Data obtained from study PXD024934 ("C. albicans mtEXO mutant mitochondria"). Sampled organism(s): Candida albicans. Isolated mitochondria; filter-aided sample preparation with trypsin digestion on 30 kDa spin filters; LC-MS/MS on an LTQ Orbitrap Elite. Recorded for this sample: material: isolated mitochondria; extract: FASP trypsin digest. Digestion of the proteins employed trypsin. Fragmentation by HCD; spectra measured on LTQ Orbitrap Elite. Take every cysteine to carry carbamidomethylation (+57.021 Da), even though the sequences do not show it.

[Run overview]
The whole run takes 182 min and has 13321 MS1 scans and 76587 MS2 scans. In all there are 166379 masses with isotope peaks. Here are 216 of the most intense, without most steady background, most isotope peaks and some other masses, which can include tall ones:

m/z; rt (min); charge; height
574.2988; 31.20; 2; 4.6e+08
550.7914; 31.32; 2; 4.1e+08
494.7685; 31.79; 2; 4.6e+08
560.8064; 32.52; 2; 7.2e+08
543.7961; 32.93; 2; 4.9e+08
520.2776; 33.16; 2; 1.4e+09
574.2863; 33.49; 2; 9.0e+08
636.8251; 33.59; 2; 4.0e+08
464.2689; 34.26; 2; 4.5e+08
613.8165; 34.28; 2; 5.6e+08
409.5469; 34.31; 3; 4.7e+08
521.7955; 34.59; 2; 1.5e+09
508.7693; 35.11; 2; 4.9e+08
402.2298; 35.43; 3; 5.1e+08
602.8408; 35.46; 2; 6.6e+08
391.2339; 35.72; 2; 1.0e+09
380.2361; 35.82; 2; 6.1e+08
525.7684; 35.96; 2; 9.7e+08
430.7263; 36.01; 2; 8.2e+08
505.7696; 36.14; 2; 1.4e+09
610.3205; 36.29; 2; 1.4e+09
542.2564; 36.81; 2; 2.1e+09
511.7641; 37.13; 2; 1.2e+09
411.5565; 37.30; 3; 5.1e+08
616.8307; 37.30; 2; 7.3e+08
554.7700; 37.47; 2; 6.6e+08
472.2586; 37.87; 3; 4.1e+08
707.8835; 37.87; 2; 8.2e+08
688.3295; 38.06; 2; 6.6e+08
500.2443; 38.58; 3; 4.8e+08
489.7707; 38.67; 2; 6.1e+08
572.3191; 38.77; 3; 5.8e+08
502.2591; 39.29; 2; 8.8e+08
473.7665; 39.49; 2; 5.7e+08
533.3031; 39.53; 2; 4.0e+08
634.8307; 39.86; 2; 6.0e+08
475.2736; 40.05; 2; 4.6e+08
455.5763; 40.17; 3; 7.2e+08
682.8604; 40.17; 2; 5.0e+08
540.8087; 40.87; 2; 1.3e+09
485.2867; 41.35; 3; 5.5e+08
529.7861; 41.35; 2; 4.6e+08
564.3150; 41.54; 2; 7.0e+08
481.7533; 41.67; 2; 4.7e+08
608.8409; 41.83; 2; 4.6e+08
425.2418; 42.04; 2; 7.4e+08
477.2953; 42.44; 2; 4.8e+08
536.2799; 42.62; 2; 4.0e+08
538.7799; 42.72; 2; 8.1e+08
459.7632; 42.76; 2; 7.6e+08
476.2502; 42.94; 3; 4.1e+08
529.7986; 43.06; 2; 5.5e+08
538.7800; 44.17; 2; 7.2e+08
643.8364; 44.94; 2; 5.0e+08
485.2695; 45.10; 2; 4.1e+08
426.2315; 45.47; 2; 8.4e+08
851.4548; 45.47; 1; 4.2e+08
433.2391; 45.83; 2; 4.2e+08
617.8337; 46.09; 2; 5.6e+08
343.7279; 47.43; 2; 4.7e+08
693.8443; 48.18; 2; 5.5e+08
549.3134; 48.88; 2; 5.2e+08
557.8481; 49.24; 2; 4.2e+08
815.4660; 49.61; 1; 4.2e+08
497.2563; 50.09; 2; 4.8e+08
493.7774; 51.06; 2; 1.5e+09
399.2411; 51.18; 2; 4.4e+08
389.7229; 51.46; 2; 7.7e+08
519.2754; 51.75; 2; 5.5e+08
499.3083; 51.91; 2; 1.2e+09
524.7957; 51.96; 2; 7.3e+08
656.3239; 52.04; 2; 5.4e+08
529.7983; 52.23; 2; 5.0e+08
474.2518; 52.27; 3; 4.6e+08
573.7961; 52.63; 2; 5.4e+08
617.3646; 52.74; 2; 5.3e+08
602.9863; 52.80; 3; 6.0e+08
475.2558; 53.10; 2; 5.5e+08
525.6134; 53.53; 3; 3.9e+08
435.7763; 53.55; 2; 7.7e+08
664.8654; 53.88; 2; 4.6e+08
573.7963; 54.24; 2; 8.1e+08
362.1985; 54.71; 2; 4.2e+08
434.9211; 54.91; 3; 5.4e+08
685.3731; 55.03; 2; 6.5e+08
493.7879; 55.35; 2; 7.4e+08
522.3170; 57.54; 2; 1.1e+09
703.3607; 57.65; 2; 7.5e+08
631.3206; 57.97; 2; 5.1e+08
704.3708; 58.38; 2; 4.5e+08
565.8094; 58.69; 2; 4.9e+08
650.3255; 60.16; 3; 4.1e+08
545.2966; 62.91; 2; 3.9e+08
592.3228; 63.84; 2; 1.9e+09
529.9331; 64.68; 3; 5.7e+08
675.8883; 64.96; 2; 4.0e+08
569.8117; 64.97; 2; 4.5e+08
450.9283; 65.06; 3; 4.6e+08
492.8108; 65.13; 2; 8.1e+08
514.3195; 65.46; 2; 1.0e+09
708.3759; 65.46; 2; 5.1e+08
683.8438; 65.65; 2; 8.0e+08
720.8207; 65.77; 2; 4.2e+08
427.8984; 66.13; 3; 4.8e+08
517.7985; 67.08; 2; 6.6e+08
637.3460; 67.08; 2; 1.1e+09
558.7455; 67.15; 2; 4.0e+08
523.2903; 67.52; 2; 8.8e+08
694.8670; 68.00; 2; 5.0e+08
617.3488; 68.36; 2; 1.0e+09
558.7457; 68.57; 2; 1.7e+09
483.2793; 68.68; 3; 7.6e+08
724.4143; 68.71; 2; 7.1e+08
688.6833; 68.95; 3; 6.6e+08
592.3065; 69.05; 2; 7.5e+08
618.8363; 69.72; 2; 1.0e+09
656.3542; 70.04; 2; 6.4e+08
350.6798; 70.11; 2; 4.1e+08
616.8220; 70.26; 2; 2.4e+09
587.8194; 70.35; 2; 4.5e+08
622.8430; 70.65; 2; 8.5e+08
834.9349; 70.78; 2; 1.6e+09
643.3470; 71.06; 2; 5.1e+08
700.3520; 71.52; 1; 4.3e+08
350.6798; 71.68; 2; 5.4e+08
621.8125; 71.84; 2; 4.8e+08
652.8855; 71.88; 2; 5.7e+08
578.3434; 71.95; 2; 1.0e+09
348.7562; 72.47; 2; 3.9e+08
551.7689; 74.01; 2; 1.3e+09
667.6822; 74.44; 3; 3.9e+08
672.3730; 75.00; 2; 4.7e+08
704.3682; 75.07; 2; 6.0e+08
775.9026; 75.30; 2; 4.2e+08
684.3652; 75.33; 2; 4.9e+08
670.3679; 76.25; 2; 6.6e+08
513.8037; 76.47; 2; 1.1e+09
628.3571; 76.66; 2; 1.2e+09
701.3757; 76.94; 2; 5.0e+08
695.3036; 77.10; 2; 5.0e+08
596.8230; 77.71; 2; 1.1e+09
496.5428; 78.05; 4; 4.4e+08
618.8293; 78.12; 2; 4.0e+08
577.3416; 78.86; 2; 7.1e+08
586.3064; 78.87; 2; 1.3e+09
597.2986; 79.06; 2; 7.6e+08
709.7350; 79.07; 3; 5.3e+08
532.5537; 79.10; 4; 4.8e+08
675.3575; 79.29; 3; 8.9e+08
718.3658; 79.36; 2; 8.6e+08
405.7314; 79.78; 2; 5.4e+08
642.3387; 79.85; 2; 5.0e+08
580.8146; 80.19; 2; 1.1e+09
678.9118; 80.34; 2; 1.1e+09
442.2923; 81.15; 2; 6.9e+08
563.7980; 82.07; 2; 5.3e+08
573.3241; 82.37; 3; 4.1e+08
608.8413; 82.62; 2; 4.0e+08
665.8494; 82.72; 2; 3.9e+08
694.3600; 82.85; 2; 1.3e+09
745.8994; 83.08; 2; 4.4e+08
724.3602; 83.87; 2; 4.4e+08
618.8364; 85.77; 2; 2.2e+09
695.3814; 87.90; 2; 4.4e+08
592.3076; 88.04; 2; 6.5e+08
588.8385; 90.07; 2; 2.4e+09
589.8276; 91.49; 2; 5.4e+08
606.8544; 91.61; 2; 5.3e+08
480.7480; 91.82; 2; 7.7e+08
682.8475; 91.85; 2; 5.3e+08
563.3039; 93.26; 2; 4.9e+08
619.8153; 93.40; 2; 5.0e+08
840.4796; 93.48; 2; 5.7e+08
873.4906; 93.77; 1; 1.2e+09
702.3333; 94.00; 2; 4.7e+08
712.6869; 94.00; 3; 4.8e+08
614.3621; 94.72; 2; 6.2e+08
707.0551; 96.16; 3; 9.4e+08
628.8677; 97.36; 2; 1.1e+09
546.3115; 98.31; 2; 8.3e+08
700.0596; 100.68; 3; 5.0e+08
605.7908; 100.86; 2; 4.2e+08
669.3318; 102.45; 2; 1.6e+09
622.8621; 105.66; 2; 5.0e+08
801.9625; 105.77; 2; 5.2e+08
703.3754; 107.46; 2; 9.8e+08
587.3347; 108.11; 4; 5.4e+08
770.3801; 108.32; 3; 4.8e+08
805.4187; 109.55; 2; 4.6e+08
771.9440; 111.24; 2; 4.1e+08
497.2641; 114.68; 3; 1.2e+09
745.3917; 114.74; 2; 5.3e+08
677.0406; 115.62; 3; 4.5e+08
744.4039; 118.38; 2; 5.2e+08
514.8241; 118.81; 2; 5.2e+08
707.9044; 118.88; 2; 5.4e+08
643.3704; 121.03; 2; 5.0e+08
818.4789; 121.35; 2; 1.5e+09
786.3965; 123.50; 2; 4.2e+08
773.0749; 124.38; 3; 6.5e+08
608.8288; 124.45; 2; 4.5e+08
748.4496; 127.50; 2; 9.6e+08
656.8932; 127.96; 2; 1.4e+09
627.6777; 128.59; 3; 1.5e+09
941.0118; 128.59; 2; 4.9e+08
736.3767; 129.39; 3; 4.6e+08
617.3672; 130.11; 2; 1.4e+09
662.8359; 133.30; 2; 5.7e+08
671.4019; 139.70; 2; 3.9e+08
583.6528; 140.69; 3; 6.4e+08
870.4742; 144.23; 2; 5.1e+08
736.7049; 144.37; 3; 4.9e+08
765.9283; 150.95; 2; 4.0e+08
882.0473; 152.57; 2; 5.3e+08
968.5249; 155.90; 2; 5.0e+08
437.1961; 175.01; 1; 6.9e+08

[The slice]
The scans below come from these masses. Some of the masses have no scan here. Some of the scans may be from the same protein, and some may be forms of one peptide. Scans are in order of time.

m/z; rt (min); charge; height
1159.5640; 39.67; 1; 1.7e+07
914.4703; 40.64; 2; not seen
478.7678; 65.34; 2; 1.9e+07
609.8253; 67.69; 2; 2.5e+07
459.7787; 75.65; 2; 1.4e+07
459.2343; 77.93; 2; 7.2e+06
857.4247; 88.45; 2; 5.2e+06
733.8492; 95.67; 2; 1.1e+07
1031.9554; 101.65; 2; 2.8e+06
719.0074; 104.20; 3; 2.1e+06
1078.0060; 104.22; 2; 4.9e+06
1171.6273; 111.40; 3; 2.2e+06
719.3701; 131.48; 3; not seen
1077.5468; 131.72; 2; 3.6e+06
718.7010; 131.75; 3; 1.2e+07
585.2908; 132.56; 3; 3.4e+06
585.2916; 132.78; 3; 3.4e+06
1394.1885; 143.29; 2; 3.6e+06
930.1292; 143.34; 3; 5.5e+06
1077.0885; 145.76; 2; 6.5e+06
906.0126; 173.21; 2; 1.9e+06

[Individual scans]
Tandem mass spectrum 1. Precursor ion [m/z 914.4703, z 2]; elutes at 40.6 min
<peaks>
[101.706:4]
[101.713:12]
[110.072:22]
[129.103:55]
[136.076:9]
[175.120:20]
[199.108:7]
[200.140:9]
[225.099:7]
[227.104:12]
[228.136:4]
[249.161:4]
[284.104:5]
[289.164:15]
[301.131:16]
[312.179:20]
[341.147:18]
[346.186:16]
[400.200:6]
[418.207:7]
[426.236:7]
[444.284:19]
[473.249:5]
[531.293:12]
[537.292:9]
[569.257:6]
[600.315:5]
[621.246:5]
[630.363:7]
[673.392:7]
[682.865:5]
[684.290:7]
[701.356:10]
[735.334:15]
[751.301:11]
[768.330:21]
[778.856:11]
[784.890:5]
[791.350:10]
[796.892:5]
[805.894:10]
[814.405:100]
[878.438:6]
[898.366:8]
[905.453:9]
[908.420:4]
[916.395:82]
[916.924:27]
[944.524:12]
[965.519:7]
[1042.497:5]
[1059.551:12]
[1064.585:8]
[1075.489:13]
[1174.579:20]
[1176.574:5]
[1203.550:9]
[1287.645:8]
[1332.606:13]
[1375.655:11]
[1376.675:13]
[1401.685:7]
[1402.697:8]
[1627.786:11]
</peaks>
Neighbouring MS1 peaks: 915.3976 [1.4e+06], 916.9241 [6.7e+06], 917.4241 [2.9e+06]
Best match: AKPENLDDEGKVIENR via the M+1 peak
Est. probability: 99%
Ion assignments: 175.120 (y1), 289.164 (y2), 418.207 (y3), 531.293 (y4), 630.363 (y5), 944.524 (y8), 1059.551 (y9), 1174.579 (y10), 1287.645 (y11), 701.356 (y12++), 1627.786 (y14), 814.405 (y14++), 200.140 (b2), 426.236 (b4), 400.200 (y3-H2O), 805.894 (y14-NH3++), 905.453 (prec-NH3++), 341.147 (int. PEN), 569.257 (int. PENLD), 684.290 (int. PENLDD)

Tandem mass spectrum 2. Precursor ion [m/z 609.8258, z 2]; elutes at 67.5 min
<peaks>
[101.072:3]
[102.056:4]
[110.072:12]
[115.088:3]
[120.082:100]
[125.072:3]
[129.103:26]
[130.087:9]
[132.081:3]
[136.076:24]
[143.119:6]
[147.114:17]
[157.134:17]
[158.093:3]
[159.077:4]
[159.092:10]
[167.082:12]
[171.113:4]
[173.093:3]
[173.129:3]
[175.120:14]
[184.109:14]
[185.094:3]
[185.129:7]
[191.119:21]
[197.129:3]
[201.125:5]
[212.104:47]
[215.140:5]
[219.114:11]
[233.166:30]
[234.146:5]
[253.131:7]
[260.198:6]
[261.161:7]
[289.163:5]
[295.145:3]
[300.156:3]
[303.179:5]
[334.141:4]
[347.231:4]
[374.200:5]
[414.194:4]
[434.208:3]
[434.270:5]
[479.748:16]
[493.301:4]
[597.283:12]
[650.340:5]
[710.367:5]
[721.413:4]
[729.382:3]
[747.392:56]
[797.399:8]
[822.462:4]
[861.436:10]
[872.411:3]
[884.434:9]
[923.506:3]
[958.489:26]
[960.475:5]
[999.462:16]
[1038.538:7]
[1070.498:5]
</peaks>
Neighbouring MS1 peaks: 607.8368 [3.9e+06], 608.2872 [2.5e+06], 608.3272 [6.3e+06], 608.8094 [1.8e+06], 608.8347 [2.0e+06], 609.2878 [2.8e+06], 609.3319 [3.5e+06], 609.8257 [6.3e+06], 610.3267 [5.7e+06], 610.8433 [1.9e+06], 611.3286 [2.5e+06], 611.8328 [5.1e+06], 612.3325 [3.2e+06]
Best match: LFPNPSESSLK
Est. probability: 99%
Ion assignments: 147.114 (y1), 260.198 (y2), 347.231 (y3), 650.340 (y6), 747.392 (y7), 374.200 (y7++), 861.436 (y8), 958.489 (y9), 479.748 (y9++), 261.161 (b2), 872.411 (b8), 129.103 (y1-H2O), 130.087 (y1-NH3), 729.382 (y7-H2O), 233.166 (a2), 167.082 (int. PS-H2O), 173.129 (int. SL-CO), 184.109 (int. PN-CO), 185.094 (int. PS), 201.125 (int. SL), 212.104 (int. PN), 102.056 (imm E), 120.082 (imm F)

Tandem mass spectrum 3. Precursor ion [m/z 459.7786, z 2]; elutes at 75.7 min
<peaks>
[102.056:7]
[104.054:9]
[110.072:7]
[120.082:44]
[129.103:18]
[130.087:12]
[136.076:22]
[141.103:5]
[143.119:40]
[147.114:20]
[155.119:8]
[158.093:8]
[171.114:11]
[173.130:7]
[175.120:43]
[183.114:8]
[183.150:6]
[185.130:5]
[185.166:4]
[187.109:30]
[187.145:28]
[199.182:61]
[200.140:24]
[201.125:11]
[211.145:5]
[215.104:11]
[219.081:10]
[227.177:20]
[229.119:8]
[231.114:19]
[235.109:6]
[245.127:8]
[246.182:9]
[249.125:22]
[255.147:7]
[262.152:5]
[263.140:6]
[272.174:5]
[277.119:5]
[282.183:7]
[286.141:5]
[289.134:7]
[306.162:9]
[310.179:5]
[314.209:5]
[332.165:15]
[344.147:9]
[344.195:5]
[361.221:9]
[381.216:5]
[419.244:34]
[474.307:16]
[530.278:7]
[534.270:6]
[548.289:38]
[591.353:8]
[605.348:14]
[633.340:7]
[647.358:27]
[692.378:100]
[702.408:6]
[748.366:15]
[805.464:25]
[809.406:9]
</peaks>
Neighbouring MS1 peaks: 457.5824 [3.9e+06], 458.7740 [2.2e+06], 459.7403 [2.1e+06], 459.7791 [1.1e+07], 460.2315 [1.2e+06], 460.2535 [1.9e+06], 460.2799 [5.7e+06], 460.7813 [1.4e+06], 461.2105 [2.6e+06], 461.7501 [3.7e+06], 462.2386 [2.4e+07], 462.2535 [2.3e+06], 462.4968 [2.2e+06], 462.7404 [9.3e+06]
Best match: ILSMLVSR
Est. probability: 99%
Ion assignments: 175.120 (y1), 262.152 (y2), 361.221 (y3), 474.307 (y4), 605.348 (y5), 692.378 (y6), 805.464 (y7), 227.177 (b2), 314.209 (b3), 158.093 (y1-NH3), 245.127 (y2-NH3), 344.195 (y3-NH3), 199.182 (a2), 332.165 (int. LSM), 104.054 (imm M)

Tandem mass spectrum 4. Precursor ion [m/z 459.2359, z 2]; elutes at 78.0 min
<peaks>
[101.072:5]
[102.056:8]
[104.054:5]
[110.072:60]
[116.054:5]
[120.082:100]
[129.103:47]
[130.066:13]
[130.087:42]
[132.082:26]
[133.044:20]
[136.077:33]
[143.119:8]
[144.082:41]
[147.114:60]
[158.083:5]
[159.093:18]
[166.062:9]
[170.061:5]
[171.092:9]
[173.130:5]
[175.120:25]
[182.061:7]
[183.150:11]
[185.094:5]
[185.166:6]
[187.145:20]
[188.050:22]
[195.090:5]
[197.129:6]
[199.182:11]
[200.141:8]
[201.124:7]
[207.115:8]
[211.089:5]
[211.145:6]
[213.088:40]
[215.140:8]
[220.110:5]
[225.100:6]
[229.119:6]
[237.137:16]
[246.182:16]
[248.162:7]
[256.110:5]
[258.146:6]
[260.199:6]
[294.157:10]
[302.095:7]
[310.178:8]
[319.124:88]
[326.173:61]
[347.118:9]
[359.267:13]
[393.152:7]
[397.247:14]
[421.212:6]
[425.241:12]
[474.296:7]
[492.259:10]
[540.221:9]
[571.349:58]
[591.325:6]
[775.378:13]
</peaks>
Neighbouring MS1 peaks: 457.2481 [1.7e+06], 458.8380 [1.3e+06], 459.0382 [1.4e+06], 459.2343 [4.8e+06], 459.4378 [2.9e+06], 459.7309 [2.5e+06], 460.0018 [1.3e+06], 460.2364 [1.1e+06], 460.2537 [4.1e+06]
Best match: CWPDLVK
Est. probability: 90%
Ion assignments: 147.114 (y1), 246.182 (y2), 359.267 (y3), 474.296 (y4), 571.349 (y5), 347.118 (b2), 129.103 (y1-H2O), 130.087 (y1-NH3), 133.044 (a1), 319.124 (a2), 326.173 (int. PDL), 425.241 (int. PDLV), 159.093 (imm W)

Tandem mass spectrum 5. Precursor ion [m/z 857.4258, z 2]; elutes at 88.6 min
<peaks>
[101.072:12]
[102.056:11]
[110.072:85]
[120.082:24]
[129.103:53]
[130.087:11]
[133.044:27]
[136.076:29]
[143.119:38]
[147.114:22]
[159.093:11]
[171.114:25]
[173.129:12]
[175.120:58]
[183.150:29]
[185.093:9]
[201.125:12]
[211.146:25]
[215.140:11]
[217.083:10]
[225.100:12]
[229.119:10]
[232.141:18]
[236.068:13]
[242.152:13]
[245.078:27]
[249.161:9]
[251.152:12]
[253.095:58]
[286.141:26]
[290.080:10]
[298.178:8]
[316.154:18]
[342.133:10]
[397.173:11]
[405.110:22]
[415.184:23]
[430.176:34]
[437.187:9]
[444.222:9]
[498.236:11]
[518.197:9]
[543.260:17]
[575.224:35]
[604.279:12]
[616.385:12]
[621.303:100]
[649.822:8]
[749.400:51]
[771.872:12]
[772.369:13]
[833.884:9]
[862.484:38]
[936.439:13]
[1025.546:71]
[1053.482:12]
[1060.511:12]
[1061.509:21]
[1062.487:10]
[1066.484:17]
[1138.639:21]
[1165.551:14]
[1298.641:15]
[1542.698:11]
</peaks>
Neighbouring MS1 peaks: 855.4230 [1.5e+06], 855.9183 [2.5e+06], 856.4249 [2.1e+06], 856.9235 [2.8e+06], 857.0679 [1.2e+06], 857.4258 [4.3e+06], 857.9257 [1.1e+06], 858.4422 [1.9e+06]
Best match: GIDECIYLKPSFDR via the M+1 peak
Est. probability: 99%
Ion assignments: 175.120 (y1), 621.303 (y5), 749.400 (y6), 862.484 (y7), 1025.546 (y8), 1138.639 (y9), 771.872 (y12++), 171.114 (b2), 286.141 (b3), 415.184 (b4), 604.279 (y5-NH3), 397.173 (b4-H2O), 143.119 (a2), 185.093 (int. PS), 201.125 (int. ID-CO), 217.083 (int. DE-CO), 229.119 (int. ID), 245.078 (int. DE), 290.080 (int. EC), 405.110 (int. DEC), 437.187 (int. CIY), 518.197 (int. IDEC), 102.056 (imm E), 120.082 (imm F), 133.044 (imm C(cam)), 136.076 (imm Y), 772.369 (y12++ M+1)

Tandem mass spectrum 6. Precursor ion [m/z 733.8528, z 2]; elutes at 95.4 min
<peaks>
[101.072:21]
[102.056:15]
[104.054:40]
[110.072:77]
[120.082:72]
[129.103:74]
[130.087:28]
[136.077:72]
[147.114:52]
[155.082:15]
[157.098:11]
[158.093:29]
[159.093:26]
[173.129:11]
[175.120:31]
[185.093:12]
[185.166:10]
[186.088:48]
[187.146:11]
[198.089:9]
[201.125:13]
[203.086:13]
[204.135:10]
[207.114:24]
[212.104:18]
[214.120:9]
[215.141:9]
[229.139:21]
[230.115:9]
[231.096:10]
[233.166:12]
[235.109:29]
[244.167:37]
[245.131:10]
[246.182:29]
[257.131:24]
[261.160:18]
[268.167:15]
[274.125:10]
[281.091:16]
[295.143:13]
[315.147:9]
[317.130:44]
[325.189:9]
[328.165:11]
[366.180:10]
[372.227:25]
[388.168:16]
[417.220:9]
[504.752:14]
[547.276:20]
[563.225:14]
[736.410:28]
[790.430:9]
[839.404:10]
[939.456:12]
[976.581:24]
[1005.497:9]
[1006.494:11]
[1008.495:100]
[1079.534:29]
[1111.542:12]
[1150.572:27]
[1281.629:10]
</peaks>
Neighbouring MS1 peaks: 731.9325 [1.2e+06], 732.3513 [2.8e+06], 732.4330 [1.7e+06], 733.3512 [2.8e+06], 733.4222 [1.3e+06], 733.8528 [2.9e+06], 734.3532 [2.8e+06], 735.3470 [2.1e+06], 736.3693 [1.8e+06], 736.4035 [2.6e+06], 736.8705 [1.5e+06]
Best match: NAMAAPFEQAFNR
Est. probability: 90%
Ion assignments: 175.120 (y1), 1008.495 (y8), 504.752 (y8++), 1079.534 (y9), 1150.572 (y10), 186.088 (b2), 317.130 (b3), 388.168 (b4), 158.093 (a2), 274.125 (int. AMA), 101.072 (imm Q), 102.056 (imm E), 104.054 (imm M), 120.082 (imm F)

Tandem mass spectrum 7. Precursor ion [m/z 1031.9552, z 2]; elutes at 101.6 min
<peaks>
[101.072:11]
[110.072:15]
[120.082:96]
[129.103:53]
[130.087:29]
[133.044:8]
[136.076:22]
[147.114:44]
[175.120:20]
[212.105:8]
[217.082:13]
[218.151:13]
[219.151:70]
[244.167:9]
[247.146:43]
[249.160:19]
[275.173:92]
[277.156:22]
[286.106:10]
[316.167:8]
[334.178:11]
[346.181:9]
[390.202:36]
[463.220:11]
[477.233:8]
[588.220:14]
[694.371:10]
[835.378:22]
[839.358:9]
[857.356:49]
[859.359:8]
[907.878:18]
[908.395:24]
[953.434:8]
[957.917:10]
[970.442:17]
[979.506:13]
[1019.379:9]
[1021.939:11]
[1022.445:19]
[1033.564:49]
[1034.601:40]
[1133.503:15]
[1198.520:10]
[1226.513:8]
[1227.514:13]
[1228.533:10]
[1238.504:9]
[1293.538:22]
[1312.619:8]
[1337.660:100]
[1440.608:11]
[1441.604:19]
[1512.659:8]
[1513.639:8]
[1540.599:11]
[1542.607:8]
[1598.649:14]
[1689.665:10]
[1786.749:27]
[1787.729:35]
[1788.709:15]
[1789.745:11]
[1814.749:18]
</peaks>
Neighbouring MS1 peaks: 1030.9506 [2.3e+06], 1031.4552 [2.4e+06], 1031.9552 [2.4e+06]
Best match: no reliable match

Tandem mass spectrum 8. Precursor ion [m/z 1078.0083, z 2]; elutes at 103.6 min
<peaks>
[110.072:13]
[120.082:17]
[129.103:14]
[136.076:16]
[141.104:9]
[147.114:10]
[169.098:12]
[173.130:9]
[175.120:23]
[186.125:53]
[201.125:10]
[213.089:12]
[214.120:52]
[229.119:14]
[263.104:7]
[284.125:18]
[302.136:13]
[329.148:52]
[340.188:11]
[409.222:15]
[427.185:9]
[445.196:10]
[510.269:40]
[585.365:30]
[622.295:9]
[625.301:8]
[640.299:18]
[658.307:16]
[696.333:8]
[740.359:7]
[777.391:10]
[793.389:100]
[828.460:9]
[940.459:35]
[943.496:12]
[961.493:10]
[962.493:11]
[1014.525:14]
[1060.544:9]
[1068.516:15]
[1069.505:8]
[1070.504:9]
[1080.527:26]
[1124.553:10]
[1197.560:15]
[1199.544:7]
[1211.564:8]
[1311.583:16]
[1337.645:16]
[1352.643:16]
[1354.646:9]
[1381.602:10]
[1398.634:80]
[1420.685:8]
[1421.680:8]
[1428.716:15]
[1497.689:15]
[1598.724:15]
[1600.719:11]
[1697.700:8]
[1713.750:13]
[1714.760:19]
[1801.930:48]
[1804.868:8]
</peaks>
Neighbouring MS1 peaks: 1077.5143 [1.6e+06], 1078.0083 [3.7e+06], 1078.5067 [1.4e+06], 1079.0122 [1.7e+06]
Best match: NVDLDTVSNEQFPADTSFR
Est. probability: 99%
Ion assignments: 175.120 (y1), 409.222 (y3), 510.269 (y4), 625.301 (y5), 696.333 (y6), 793.389 (y7), 940.459 (y8), 1068.516 (y9), 1197.560 (y10), 1398.634 (y12), 1497.689 (y13), 214.120 (b2), 329.148 (b3), 658.307 (b6), 1381.602 (y12-NH3), 640.299 (b6-H2O), 186.125 (a2), 141.104 (int. PA-CO), 169.098 (int. PA), 173.130 (int. TV-CO), 201.125 (int. TV), 229.119 (int. DL), 284.125 (int. PAD), 445.196 (int. DLDT), 120.082 (imm F)

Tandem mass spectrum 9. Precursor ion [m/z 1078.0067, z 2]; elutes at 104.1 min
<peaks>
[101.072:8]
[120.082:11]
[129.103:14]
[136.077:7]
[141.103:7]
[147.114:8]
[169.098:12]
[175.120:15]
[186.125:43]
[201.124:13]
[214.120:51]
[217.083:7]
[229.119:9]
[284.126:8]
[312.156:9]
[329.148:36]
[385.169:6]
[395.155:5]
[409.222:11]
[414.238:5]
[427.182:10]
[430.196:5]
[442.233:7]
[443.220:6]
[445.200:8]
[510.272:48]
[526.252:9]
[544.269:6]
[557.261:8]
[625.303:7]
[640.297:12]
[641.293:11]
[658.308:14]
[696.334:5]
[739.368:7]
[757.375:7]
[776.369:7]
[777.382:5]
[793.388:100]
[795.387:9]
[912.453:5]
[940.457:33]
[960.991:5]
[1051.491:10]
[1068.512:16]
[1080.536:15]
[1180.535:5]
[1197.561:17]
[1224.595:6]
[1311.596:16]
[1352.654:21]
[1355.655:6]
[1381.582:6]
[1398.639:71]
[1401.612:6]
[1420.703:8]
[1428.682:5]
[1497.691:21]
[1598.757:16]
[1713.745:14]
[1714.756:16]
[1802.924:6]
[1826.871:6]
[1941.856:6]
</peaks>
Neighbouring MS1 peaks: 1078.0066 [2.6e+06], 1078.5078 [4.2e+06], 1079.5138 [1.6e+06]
The same precursor as scan 8. Recurring here: scan 8's y5, y6, y7, y8, y9, y10, y12 and y13.
Best match: NVDLDTVSNEQFPADTSFR
Est. probability: 99%
Ion assignments: 175.120 (y1), 409.222 (y3), 510.272 (y4), 625.303 (y5), 696.334 (y6), 793.388 (y7), 940.457 (y8), 1068.512 (y9), 1197.561 (y10), 1311.596 (y11), 1398.639 (y12), 1497.691 (y13), 1598.757 (y14), 1826.871 (y16), 214.120 (b2), 329.148 (b3), 442.233 (b4), 557.261 (b5), 658.308 (b6), 757.375 (b7), 776.369 (y7-NH3), 1051.491 (y9-NH3), 526.252 (y9-NH3++), 1180.535 (y10-NH3), 640.297 (b6-H2O), 739.368 (b7-H2O), 186.125 (a2), 414.238 (a4), 141.103 (int. PA-CO), 169.098 (int. PA), 201.124 (int. TV), 217.083 (int. DT), 229.119 (int. DL), 284.126 (int. PAD), 430.196 (int. VSNE), 443.220 (int. VDLD), 101.072 (imm Q), 120.082 (imm F)

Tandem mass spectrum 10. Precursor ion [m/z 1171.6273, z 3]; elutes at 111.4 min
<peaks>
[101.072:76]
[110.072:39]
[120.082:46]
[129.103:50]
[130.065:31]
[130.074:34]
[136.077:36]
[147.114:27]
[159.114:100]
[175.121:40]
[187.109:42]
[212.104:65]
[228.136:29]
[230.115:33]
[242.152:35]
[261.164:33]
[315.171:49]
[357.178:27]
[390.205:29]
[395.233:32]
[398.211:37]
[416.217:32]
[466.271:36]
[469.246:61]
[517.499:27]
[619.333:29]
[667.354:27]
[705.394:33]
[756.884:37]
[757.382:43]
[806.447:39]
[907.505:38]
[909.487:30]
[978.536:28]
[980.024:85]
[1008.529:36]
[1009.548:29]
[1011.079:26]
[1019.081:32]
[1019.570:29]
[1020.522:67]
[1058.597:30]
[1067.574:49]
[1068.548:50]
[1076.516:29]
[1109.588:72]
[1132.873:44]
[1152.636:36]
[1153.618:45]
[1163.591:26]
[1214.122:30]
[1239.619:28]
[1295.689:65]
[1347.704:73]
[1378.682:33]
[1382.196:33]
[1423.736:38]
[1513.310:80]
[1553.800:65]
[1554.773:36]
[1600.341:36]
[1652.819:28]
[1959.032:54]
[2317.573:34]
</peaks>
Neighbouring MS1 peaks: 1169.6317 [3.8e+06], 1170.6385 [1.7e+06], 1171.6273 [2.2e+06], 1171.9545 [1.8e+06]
Best match: SVQTAPQVLYSHIEPPLDIQSVTTTTNTTNKK via the M+1 peak
Est. probability: 90%
Ion assignments: 147.114 (y1), 705.394 (y6), 806.447 (y7), 1008.529 (y9), 1109.588 (y10), 1295.689 (y12), 1423.736 (y13), 1959.032 (y18), 980.024 (y18++), 1513.310 (y27++), 187.109 (b2), 315.171 (b3), 416.217 (b4), 1553.800 (b14), 129.103 (y1-H2O), 398.211 (b4-H2O), 469.246 (b5-H2O), 907.505 (b9-NH3), 159.114 (a2), 357.178 (int. DIQ), 101.072 (imm Q), 110.072 (imm H), 136.077 (imm Y)

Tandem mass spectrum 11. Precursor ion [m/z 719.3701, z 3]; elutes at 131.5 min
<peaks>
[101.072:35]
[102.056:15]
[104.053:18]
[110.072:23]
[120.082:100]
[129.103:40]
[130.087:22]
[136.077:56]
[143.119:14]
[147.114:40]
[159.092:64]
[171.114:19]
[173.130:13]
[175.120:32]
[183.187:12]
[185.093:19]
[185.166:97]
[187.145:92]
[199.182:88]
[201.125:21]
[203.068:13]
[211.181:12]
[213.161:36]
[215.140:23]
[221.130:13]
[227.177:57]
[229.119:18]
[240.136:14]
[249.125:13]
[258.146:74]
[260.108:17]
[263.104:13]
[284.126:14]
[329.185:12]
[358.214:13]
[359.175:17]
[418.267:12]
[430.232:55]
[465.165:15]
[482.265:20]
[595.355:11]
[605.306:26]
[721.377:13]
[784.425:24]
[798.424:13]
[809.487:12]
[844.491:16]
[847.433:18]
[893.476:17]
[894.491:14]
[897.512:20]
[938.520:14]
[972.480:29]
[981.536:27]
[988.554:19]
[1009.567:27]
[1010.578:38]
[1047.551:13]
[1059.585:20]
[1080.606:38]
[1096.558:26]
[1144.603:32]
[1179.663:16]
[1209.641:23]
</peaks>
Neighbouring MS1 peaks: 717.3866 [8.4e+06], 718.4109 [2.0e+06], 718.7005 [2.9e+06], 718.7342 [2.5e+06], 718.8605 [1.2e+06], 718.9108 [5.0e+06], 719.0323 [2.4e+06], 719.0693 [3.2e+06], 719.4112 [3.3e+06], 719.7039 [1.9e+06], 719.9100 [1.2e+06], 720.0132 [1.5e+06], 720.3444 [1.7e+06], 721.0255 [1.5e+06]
Best match: IVSDFDFTTFHLSTLPGEK via the M+2 peak
Est. probability: 90%
Ion assignments: 147.114 (y1), 430.232 (y4), 844.491 (y8), 981.536 (y9), 213.161 (b2), 129.103 (y1-H2O), 130.087 (y1-NH3), 258.146 (y2-H2O), 482.265 (y9-H2O++), 185.166 (a2), 284.126 (int. PGE), 465.165 (int. SDFD), 102.056 (imm E), 110.072 (imm H), 120.082 (imm F)

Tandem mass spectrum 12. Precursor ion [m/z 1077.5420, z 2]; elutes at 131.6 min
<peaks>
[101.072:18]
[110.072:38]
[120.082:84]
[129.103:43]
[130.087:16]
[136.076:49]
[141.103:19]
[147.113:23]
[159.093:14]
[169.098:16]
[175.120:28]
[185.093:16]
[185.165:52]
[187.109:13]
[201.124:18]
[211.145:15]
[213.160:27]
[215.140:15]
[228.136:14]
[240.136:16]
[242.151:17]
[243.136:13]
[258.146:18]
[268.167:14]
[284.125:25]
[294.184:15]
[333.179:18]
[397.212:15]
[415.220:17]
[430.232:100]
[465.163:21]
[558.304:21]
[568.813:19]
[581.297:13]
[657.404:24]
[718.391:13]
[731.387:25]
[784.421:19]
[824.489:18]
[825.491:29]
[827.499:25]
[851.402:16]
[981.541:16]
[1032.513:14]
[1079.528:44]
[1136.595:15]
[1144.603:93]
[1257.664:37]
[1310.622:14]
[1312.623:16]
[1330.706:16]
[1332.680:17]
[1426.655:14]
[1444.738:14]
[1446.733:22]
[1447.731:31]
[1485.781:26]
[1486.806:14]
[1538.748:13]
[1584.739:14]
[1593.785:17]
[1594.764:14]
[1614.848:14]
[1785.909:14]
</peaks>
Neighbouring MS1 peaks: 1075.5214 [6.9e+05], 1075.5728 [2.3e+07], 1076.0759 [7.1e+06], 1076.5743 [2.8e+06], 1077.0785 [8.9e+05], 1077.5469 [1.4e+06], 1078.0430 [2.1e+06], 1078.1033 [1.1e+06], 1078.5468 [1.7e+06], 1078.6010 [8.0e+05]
Best match: IVSDFDFTTFHLSTLPGEK
Est. probability: 99%
Ion assignments: 147.113 (y1), 333.179 (y3), 430.232 (y4), 731.387 (y7), 981.541 (y9), 1330.706 (y12), 213.160 (b2), 415.220 (b4), 1310.622 (b11), 129.103 (y1-H2O), 130.087 (y1-NH3), 258.146 (y2-H2O), 397.212 (b4-H2O), 1593.785 (b14-H2O), 185.165 (a2), 268.167 (int. LPG), 284.125 (int. PGE), 465.163 (int. SDFD), 110.072 (imm H), 120.082 (imm F)

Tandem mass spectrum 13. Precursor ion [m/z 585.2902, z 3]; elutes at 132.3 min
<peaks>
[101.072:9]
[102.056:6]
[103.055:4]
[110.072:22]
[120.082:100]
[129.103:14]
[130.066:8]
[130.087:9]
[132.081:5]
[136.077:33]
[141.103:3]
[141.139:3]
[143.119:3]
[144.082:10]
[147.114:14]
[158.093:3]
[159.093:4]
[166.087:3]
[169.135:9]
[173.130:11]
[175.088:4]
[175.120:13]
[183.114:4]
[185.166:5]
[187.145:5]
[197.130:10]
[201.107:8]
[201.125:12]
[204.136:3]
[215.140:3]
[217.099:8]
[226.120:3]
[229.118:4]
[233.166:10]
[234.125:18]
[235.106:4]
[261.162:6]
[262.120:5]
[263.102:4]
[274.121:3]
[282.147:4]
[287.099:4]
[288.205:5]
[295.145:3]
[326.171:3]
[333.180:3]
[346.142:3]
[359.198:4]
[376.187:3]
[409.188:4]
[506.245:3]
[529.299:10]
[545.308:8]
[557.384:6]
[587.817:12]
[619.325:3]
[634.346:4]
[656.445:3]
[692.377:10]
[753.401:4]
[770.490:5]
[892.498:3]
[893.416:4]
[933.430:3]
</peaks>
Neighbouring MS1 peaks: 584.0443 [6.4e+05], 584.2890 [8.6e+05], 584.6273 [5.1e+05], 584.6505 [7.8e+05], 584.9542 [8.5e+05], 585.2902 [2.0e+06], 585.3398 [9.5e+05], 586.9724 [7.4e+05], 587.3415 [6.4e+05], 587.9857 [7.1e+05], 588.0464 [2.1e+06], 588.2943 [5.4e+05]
Best match: NFFLFDMATHPVADK via the M+1 peak
Est. probability: 40%
Ion assignments: 147.114 (y1), 333.180 (y3), 529.299 (y5), 262.120 (b2), 409.188 (b3), 129.103 (y1-H2O), 130.087 (y1-NH3), 234.125 (a2), 376.187 (int. LFD), 110.072 (imm H), 120.082 (imm F)

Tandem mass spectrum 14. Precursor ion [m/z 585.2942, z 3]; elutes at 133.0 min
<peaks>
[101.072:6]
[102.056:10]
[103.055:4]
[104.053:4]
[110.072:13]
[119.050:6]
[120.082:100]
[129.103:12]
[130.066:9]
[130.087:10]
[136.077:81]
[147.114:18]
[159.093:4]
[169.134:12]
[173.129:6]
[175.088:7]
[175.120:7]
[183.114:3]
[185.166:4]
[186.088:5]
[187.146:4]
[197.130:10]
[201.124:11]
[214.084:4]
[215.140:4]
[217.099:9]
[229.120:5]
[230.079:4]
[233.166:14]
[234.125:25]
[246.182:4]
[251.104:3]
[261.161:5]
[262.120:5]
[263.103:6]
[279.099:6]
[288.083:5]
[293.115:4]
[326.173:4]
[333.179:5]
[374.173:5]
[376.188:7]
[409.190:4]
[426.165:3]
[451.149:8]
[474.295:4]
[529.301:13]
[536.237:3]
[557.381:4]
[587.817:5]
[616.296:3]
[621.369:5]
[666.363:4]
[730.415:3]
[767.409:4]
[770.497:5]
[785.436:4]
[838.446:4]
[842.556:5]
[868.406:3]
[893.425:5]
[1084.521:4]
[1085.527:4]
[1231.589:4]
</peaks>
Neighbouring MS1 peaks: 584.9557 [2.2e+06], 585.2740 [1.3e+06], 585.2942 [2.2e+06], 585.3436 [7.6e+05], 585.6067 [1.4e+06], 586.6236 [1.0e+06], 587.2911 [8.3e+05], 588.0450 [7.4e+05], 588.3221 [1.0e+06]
Best match: NFFLFDMATHPVADK via the M+1 peak
Est. probability: 90%
Ion assignments: 147.114 (y1), 333.179 (y3), 529.301 (y5), 666.363 (y6), 767.409 (y7), 838.446 (y8), 1084.521 (y10), 1231.589 (y11), 616.296 (y11++), 262.120 (b2), 409.190 (b3), 129.103 (y1-H2O), 130.087 (y1-NH3), 234.125 (a2), 376.188 (int. LFD), 104.053 (imm M), 110.072 (imm H), 120.082 (imm F), 1085.527 (y10 M+1)

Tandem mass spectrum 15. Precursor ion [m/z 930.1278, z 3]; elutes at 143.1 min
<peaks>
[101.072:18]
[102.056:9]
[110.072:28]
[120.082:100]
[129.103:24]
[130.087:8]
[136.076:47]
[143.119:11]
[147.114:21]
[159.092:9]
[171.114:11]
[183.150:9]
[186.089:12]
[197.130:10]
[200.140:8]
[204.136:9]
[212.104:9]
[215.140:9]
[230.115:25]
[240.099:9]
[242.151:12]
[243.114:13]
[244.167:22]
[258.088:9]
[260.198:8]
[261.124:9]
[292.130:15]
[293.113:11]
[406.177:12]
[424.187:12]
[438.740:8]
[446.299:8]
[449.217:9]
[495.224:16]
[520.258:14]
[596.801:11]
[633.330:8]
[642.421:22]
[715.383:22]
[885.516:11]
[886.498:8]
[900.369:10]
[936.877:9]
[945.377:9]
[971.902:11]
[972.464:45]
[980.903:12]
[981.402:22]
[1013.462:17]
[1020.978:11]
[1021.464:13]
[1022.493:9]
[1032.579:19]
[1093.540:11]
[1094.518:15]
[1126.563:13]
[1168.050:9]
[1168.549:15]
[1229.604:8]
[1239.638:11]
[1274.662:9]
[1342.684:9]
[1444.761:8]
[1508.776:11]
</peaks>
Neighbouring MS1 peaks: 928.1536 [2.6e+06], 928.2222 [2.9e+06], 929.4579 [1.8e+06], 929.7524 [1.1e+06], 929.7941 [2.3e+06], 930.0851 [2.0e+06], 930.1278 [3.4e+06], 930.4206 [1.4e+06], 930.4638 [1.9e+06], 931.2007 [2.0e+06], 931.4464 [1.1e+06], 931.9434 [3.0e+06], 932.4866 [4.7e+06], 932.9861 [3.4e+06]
Best match: YANANTYSEEIQQELFNEPVSVIK via the M+2 peak
Est. probability: 80%
Ion assignments: 147.114 (y1), 260.198 (y2), 446.299 (y4), 642.421 (y6), 885.516 (y8), 1032.579 (y9), 129.103 (y1-H2O), 130.087 (y1-NH3), 215.140 (y4-NH3++), 101.072 (imm Q), 102.056 (imm E), 120.082 (imm F), 136.076 (imm Y)

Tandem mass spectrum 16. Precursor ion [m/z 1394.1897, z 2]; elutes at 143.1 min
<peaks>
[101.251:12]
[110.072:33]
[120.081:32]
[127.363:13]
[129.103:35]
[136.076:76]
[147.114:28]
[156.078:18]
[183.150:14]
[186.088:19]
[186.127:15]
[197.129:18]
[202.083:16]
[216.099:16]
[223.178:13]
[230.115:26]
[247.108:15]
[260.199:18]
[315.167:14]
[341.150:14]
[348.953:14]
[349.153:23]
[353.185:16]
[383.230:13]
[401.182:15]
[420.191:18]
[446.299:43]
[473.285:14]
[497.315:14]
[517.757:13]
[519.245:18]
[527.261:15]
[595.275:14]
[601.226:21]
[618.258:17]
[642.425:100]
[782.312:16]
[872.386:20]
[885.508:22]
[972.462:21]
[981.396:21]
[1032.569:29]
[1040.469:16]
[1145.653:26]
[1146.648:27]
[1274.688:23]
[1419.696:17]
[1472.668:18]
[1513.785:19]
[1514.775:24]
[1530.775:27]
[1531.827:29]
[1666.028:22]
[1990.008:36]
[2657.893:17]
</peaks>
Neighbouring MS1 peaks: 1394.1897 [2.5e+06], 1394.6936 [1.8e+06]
Best match: YANANTYSEEIQQELFNEPVSVIK via the M+1 peak
Est. probability: 40%
Next best: YANANTYSEEIQQ(+0.98)ELFNEPVSVIK (30%); YANANTYSEEIQ(+0.98)QELFNEPVSVIK (15%)
The extra dalton could be deamidation or an isotope peak.
Ion assignments (best match): 147.114 (y1), 260.199 (y2), 446.299 (y4), 642.425 (y6), 885.508 (y8), 1032.569 (y9), 1145.653 (y10), 1274.688 (y11), 349.153 (b3), 420.191 (b4), 129.103 (y1-H2O), 1513.785 (y13-NH3), 618.258 (b6-NH3), 341.150 (int. NEP), 383.230 (int. PVSV), 401.182 (int. NANT), 120.081 (imm F), 136.076 (imm Y), 1146.648 (y10 M+1)

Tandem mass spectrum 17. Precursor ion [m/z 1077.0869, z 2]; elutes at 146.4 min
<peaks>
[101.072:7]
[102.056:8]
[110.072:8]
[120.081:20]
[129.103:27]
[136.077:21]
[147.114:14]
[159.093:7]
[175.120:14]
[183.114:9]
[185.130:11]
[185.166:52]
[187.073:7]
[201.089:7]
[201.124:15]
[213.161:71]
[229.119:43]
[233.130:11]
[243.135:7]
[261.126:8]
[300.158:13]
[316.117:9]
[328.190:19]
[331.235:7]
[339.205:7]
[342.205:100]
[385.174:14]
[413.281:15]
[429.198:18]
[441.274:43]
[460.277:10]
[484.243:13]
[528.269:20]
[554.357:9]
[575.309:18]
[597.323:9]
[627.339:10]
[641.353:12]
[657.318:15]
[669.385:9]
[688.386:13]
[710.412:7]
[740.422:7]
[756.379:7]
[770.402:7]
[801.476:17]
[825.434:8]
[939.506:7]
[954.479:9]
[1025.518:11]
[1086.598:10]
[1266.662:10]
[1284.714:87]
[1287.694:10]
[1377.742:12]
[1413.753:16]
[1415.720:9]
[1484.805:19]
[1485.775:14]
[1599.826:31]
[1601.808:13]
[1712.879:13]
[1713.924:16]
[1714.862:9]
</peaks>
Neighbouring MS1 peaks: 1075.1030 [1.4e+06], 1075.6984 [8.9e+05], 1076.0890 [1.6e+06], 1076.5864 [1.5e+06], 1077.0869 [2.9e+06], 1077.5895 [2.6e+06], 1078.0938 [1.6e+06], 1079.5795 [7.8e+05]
Best match: LVEVIDAEPTGEVLLDEALK
Est. probability: 99%
Ion assignments: 147.114 (y1), 331.235 (y3), 460.277 (y4), 575.309 (y5), 688.386 (y6), 801.476 (y7), 1086.598 (y10), 1284.714 (y12), 1413.753 (y13), 1484.805 (y14), 1599.826 (y15), 1712.879 (y16), 213.161 (b2), 342.205 (b3), 441.274 (b4), 554.357 (b5), 669.385 (b6), 740.422 (b7), 129.103 (y1-H2O), 185.166 (a2), 413.281 (a4), 185.130 (int. AL), 187.073 (int. DA), 201.089 (int. AE), 201.124 (int. VE-CO), 229.119 (int. VE), 300.158 (int. IDA), 316.117 (int. DAE), 328.190 (int. VEV), 385.174 (int. EPTG), 429.198 (int. IDAE), 484.243 (int. PTGEV), 597.323 (int. PTGEVL), 102.056 (imm E)

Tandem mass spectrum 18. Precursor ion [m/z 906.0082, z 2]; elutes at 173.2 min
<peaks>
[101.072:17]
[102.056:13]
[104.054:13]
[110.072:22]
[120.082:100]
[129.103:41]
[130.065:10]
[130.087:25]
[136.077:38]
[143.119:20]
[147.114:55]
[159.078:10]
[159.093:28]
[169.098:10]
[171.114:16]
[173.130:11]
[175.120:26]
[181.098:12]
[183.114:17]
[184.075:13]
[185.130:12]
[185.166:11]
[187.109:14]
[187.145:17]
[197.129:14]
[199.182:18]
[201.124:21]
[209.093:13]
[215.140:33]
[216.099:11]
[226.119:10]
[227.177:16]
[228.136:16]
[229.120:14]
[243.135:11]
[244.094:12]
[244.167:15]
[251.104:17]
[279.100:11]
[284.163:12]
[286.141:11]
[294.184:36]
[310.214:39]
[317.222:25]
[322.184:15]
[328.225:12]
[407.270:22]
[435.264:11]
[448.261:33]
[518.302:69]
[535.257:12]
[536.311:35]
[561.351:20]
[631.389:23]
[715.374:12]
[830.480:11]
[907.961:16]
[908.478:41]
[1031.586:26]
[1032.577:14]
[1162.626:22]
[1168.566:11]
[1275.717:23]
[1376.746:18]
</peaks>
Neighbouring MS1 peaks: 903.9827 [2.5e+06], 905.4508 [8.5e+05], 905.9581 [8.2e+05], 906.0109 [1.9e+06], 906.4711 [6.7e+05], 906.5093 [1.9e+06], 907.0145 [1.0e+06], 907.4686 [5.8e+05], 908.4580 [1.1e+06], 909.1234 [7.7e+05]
Best match: (-17.03)-QPLLTLMEEVLLMGLK
Est. probability: 99%
Ion assignments: 147.114 (y1), 317.222 (y3), 448.261 (y4), 561.351 (y5), 1031.586 (y9), 1162.626 (y10), 1275.717 (y11), 209.093 (b2), 435.264 (b4), 536.311 (b5), 129.103 (y1-H2O), 130.087 (y1-NH3), 518.302 (b5-H2O), 631.389 (b6-H2O), 181.098 (a2), 294.184 (a3), 407.270 (a4), 310.214 (int. LLT-H2O), 328.225 (int. LLT), 101.072 (imm Q), 102.056 (imm E), 104.054 (imm M)

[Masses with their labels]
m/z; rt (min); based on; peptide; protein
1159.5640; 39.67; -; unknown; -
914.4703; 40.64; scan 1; AKPENLDDEGKVIENR via the M+1 peak; ARC35
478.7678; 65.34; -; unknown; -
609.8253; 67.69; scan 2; LFPNPSESSLK; ARC35
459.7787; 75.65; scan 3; ILSMLVSR; Vacuolar protein sorting-associated protein 74 (A0A1D8PGG5)
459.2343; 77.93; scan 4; CWPDLVK; ARC35
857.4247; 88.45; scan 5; GIDECIYLKPSFDR via the M+1 peak; ARC35
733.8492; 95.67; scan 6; NAMAAPFEQAFNR; ARC35
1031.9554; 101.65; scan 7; unknown; -
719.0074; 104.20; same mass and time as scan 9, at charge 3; NVDLDTVSNEQFPADTSFR; Vacuolar protein sorting-associated protein 74 (A0A1D8PGG5)
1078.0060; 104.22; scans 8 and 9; NVDLDTVSNEQFPADTSFR; Vacuolar protein sorting-associated protein 74 (A0A1D8PGG5)
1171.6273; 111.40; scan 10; SVQTAPQVLYSHIEPPLDIQSVTTTTNTTNKK via the M+1 peak; ARC35
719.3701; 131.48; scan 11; IVSDFDFTTFHLSTLPGEK via the M+2 peak; ARC35
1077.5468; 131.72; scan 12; IVSDFDFTTFHLSTLPGEK; ARC35
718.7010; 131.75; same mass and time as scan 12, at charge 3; IVSDFDFTTFHLSTLPGEK; ARC35
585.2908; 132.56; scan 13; NFFLFDMATHPVADK via the M+1 peak (only a guess); Vacuolar protein sorting-associated protein 74 (A0A1D8PGG5), if the peptide is right
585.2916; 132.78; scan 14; NFFLFDMATHPVADK via the M+1 peak; Vacuolar protein sorting-associated protein 74 (A0A1D8PGG5)
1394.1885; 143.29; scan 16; YANANTYSEEIQQELFNEPVSVIK via the M+1 peak (uncertain); ARC35
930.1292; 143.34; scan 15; YANANTYSEEIQQELFNEPVSVIK via the M+2 peak (uncertain); ARC35, if the peptide is right
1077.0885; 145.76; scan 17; LVEVIDAEPTGEVLLDEALK; Vacuolar protein sorting-associated protein 74 (A0A1D8PGG5)
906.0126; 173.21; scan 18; (-17.03)-QPLLTLMEEVLLMGLK; Vacuolar protein sorting-associated protein 74 (A0A1D8PGG5)

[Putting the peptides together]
- Scans 1, 2, 4, 5, 6, 10, 11, 12 and 16: 8 peptides of Arp2/3 complex 34 kDa subunit (ARC35, Q5AA47). These scans cover residues 19-29, 34-52, 63-69, 134-146, 154-177, 180-193, 225-256 and 319-334 of its 346 residues. Scan 15 may belong here too.
- Scans 3, 8, 9, 14, 17 and 18: 5 peptides of Vacuolar protein sorting-associated protein 74 (CAALFM_C202000WA, A0A1D8PGG5). These scans cover residues 56-71, 119-138, 193-207 and 217-243 of its 340 residues. Scan 13 may belong here too.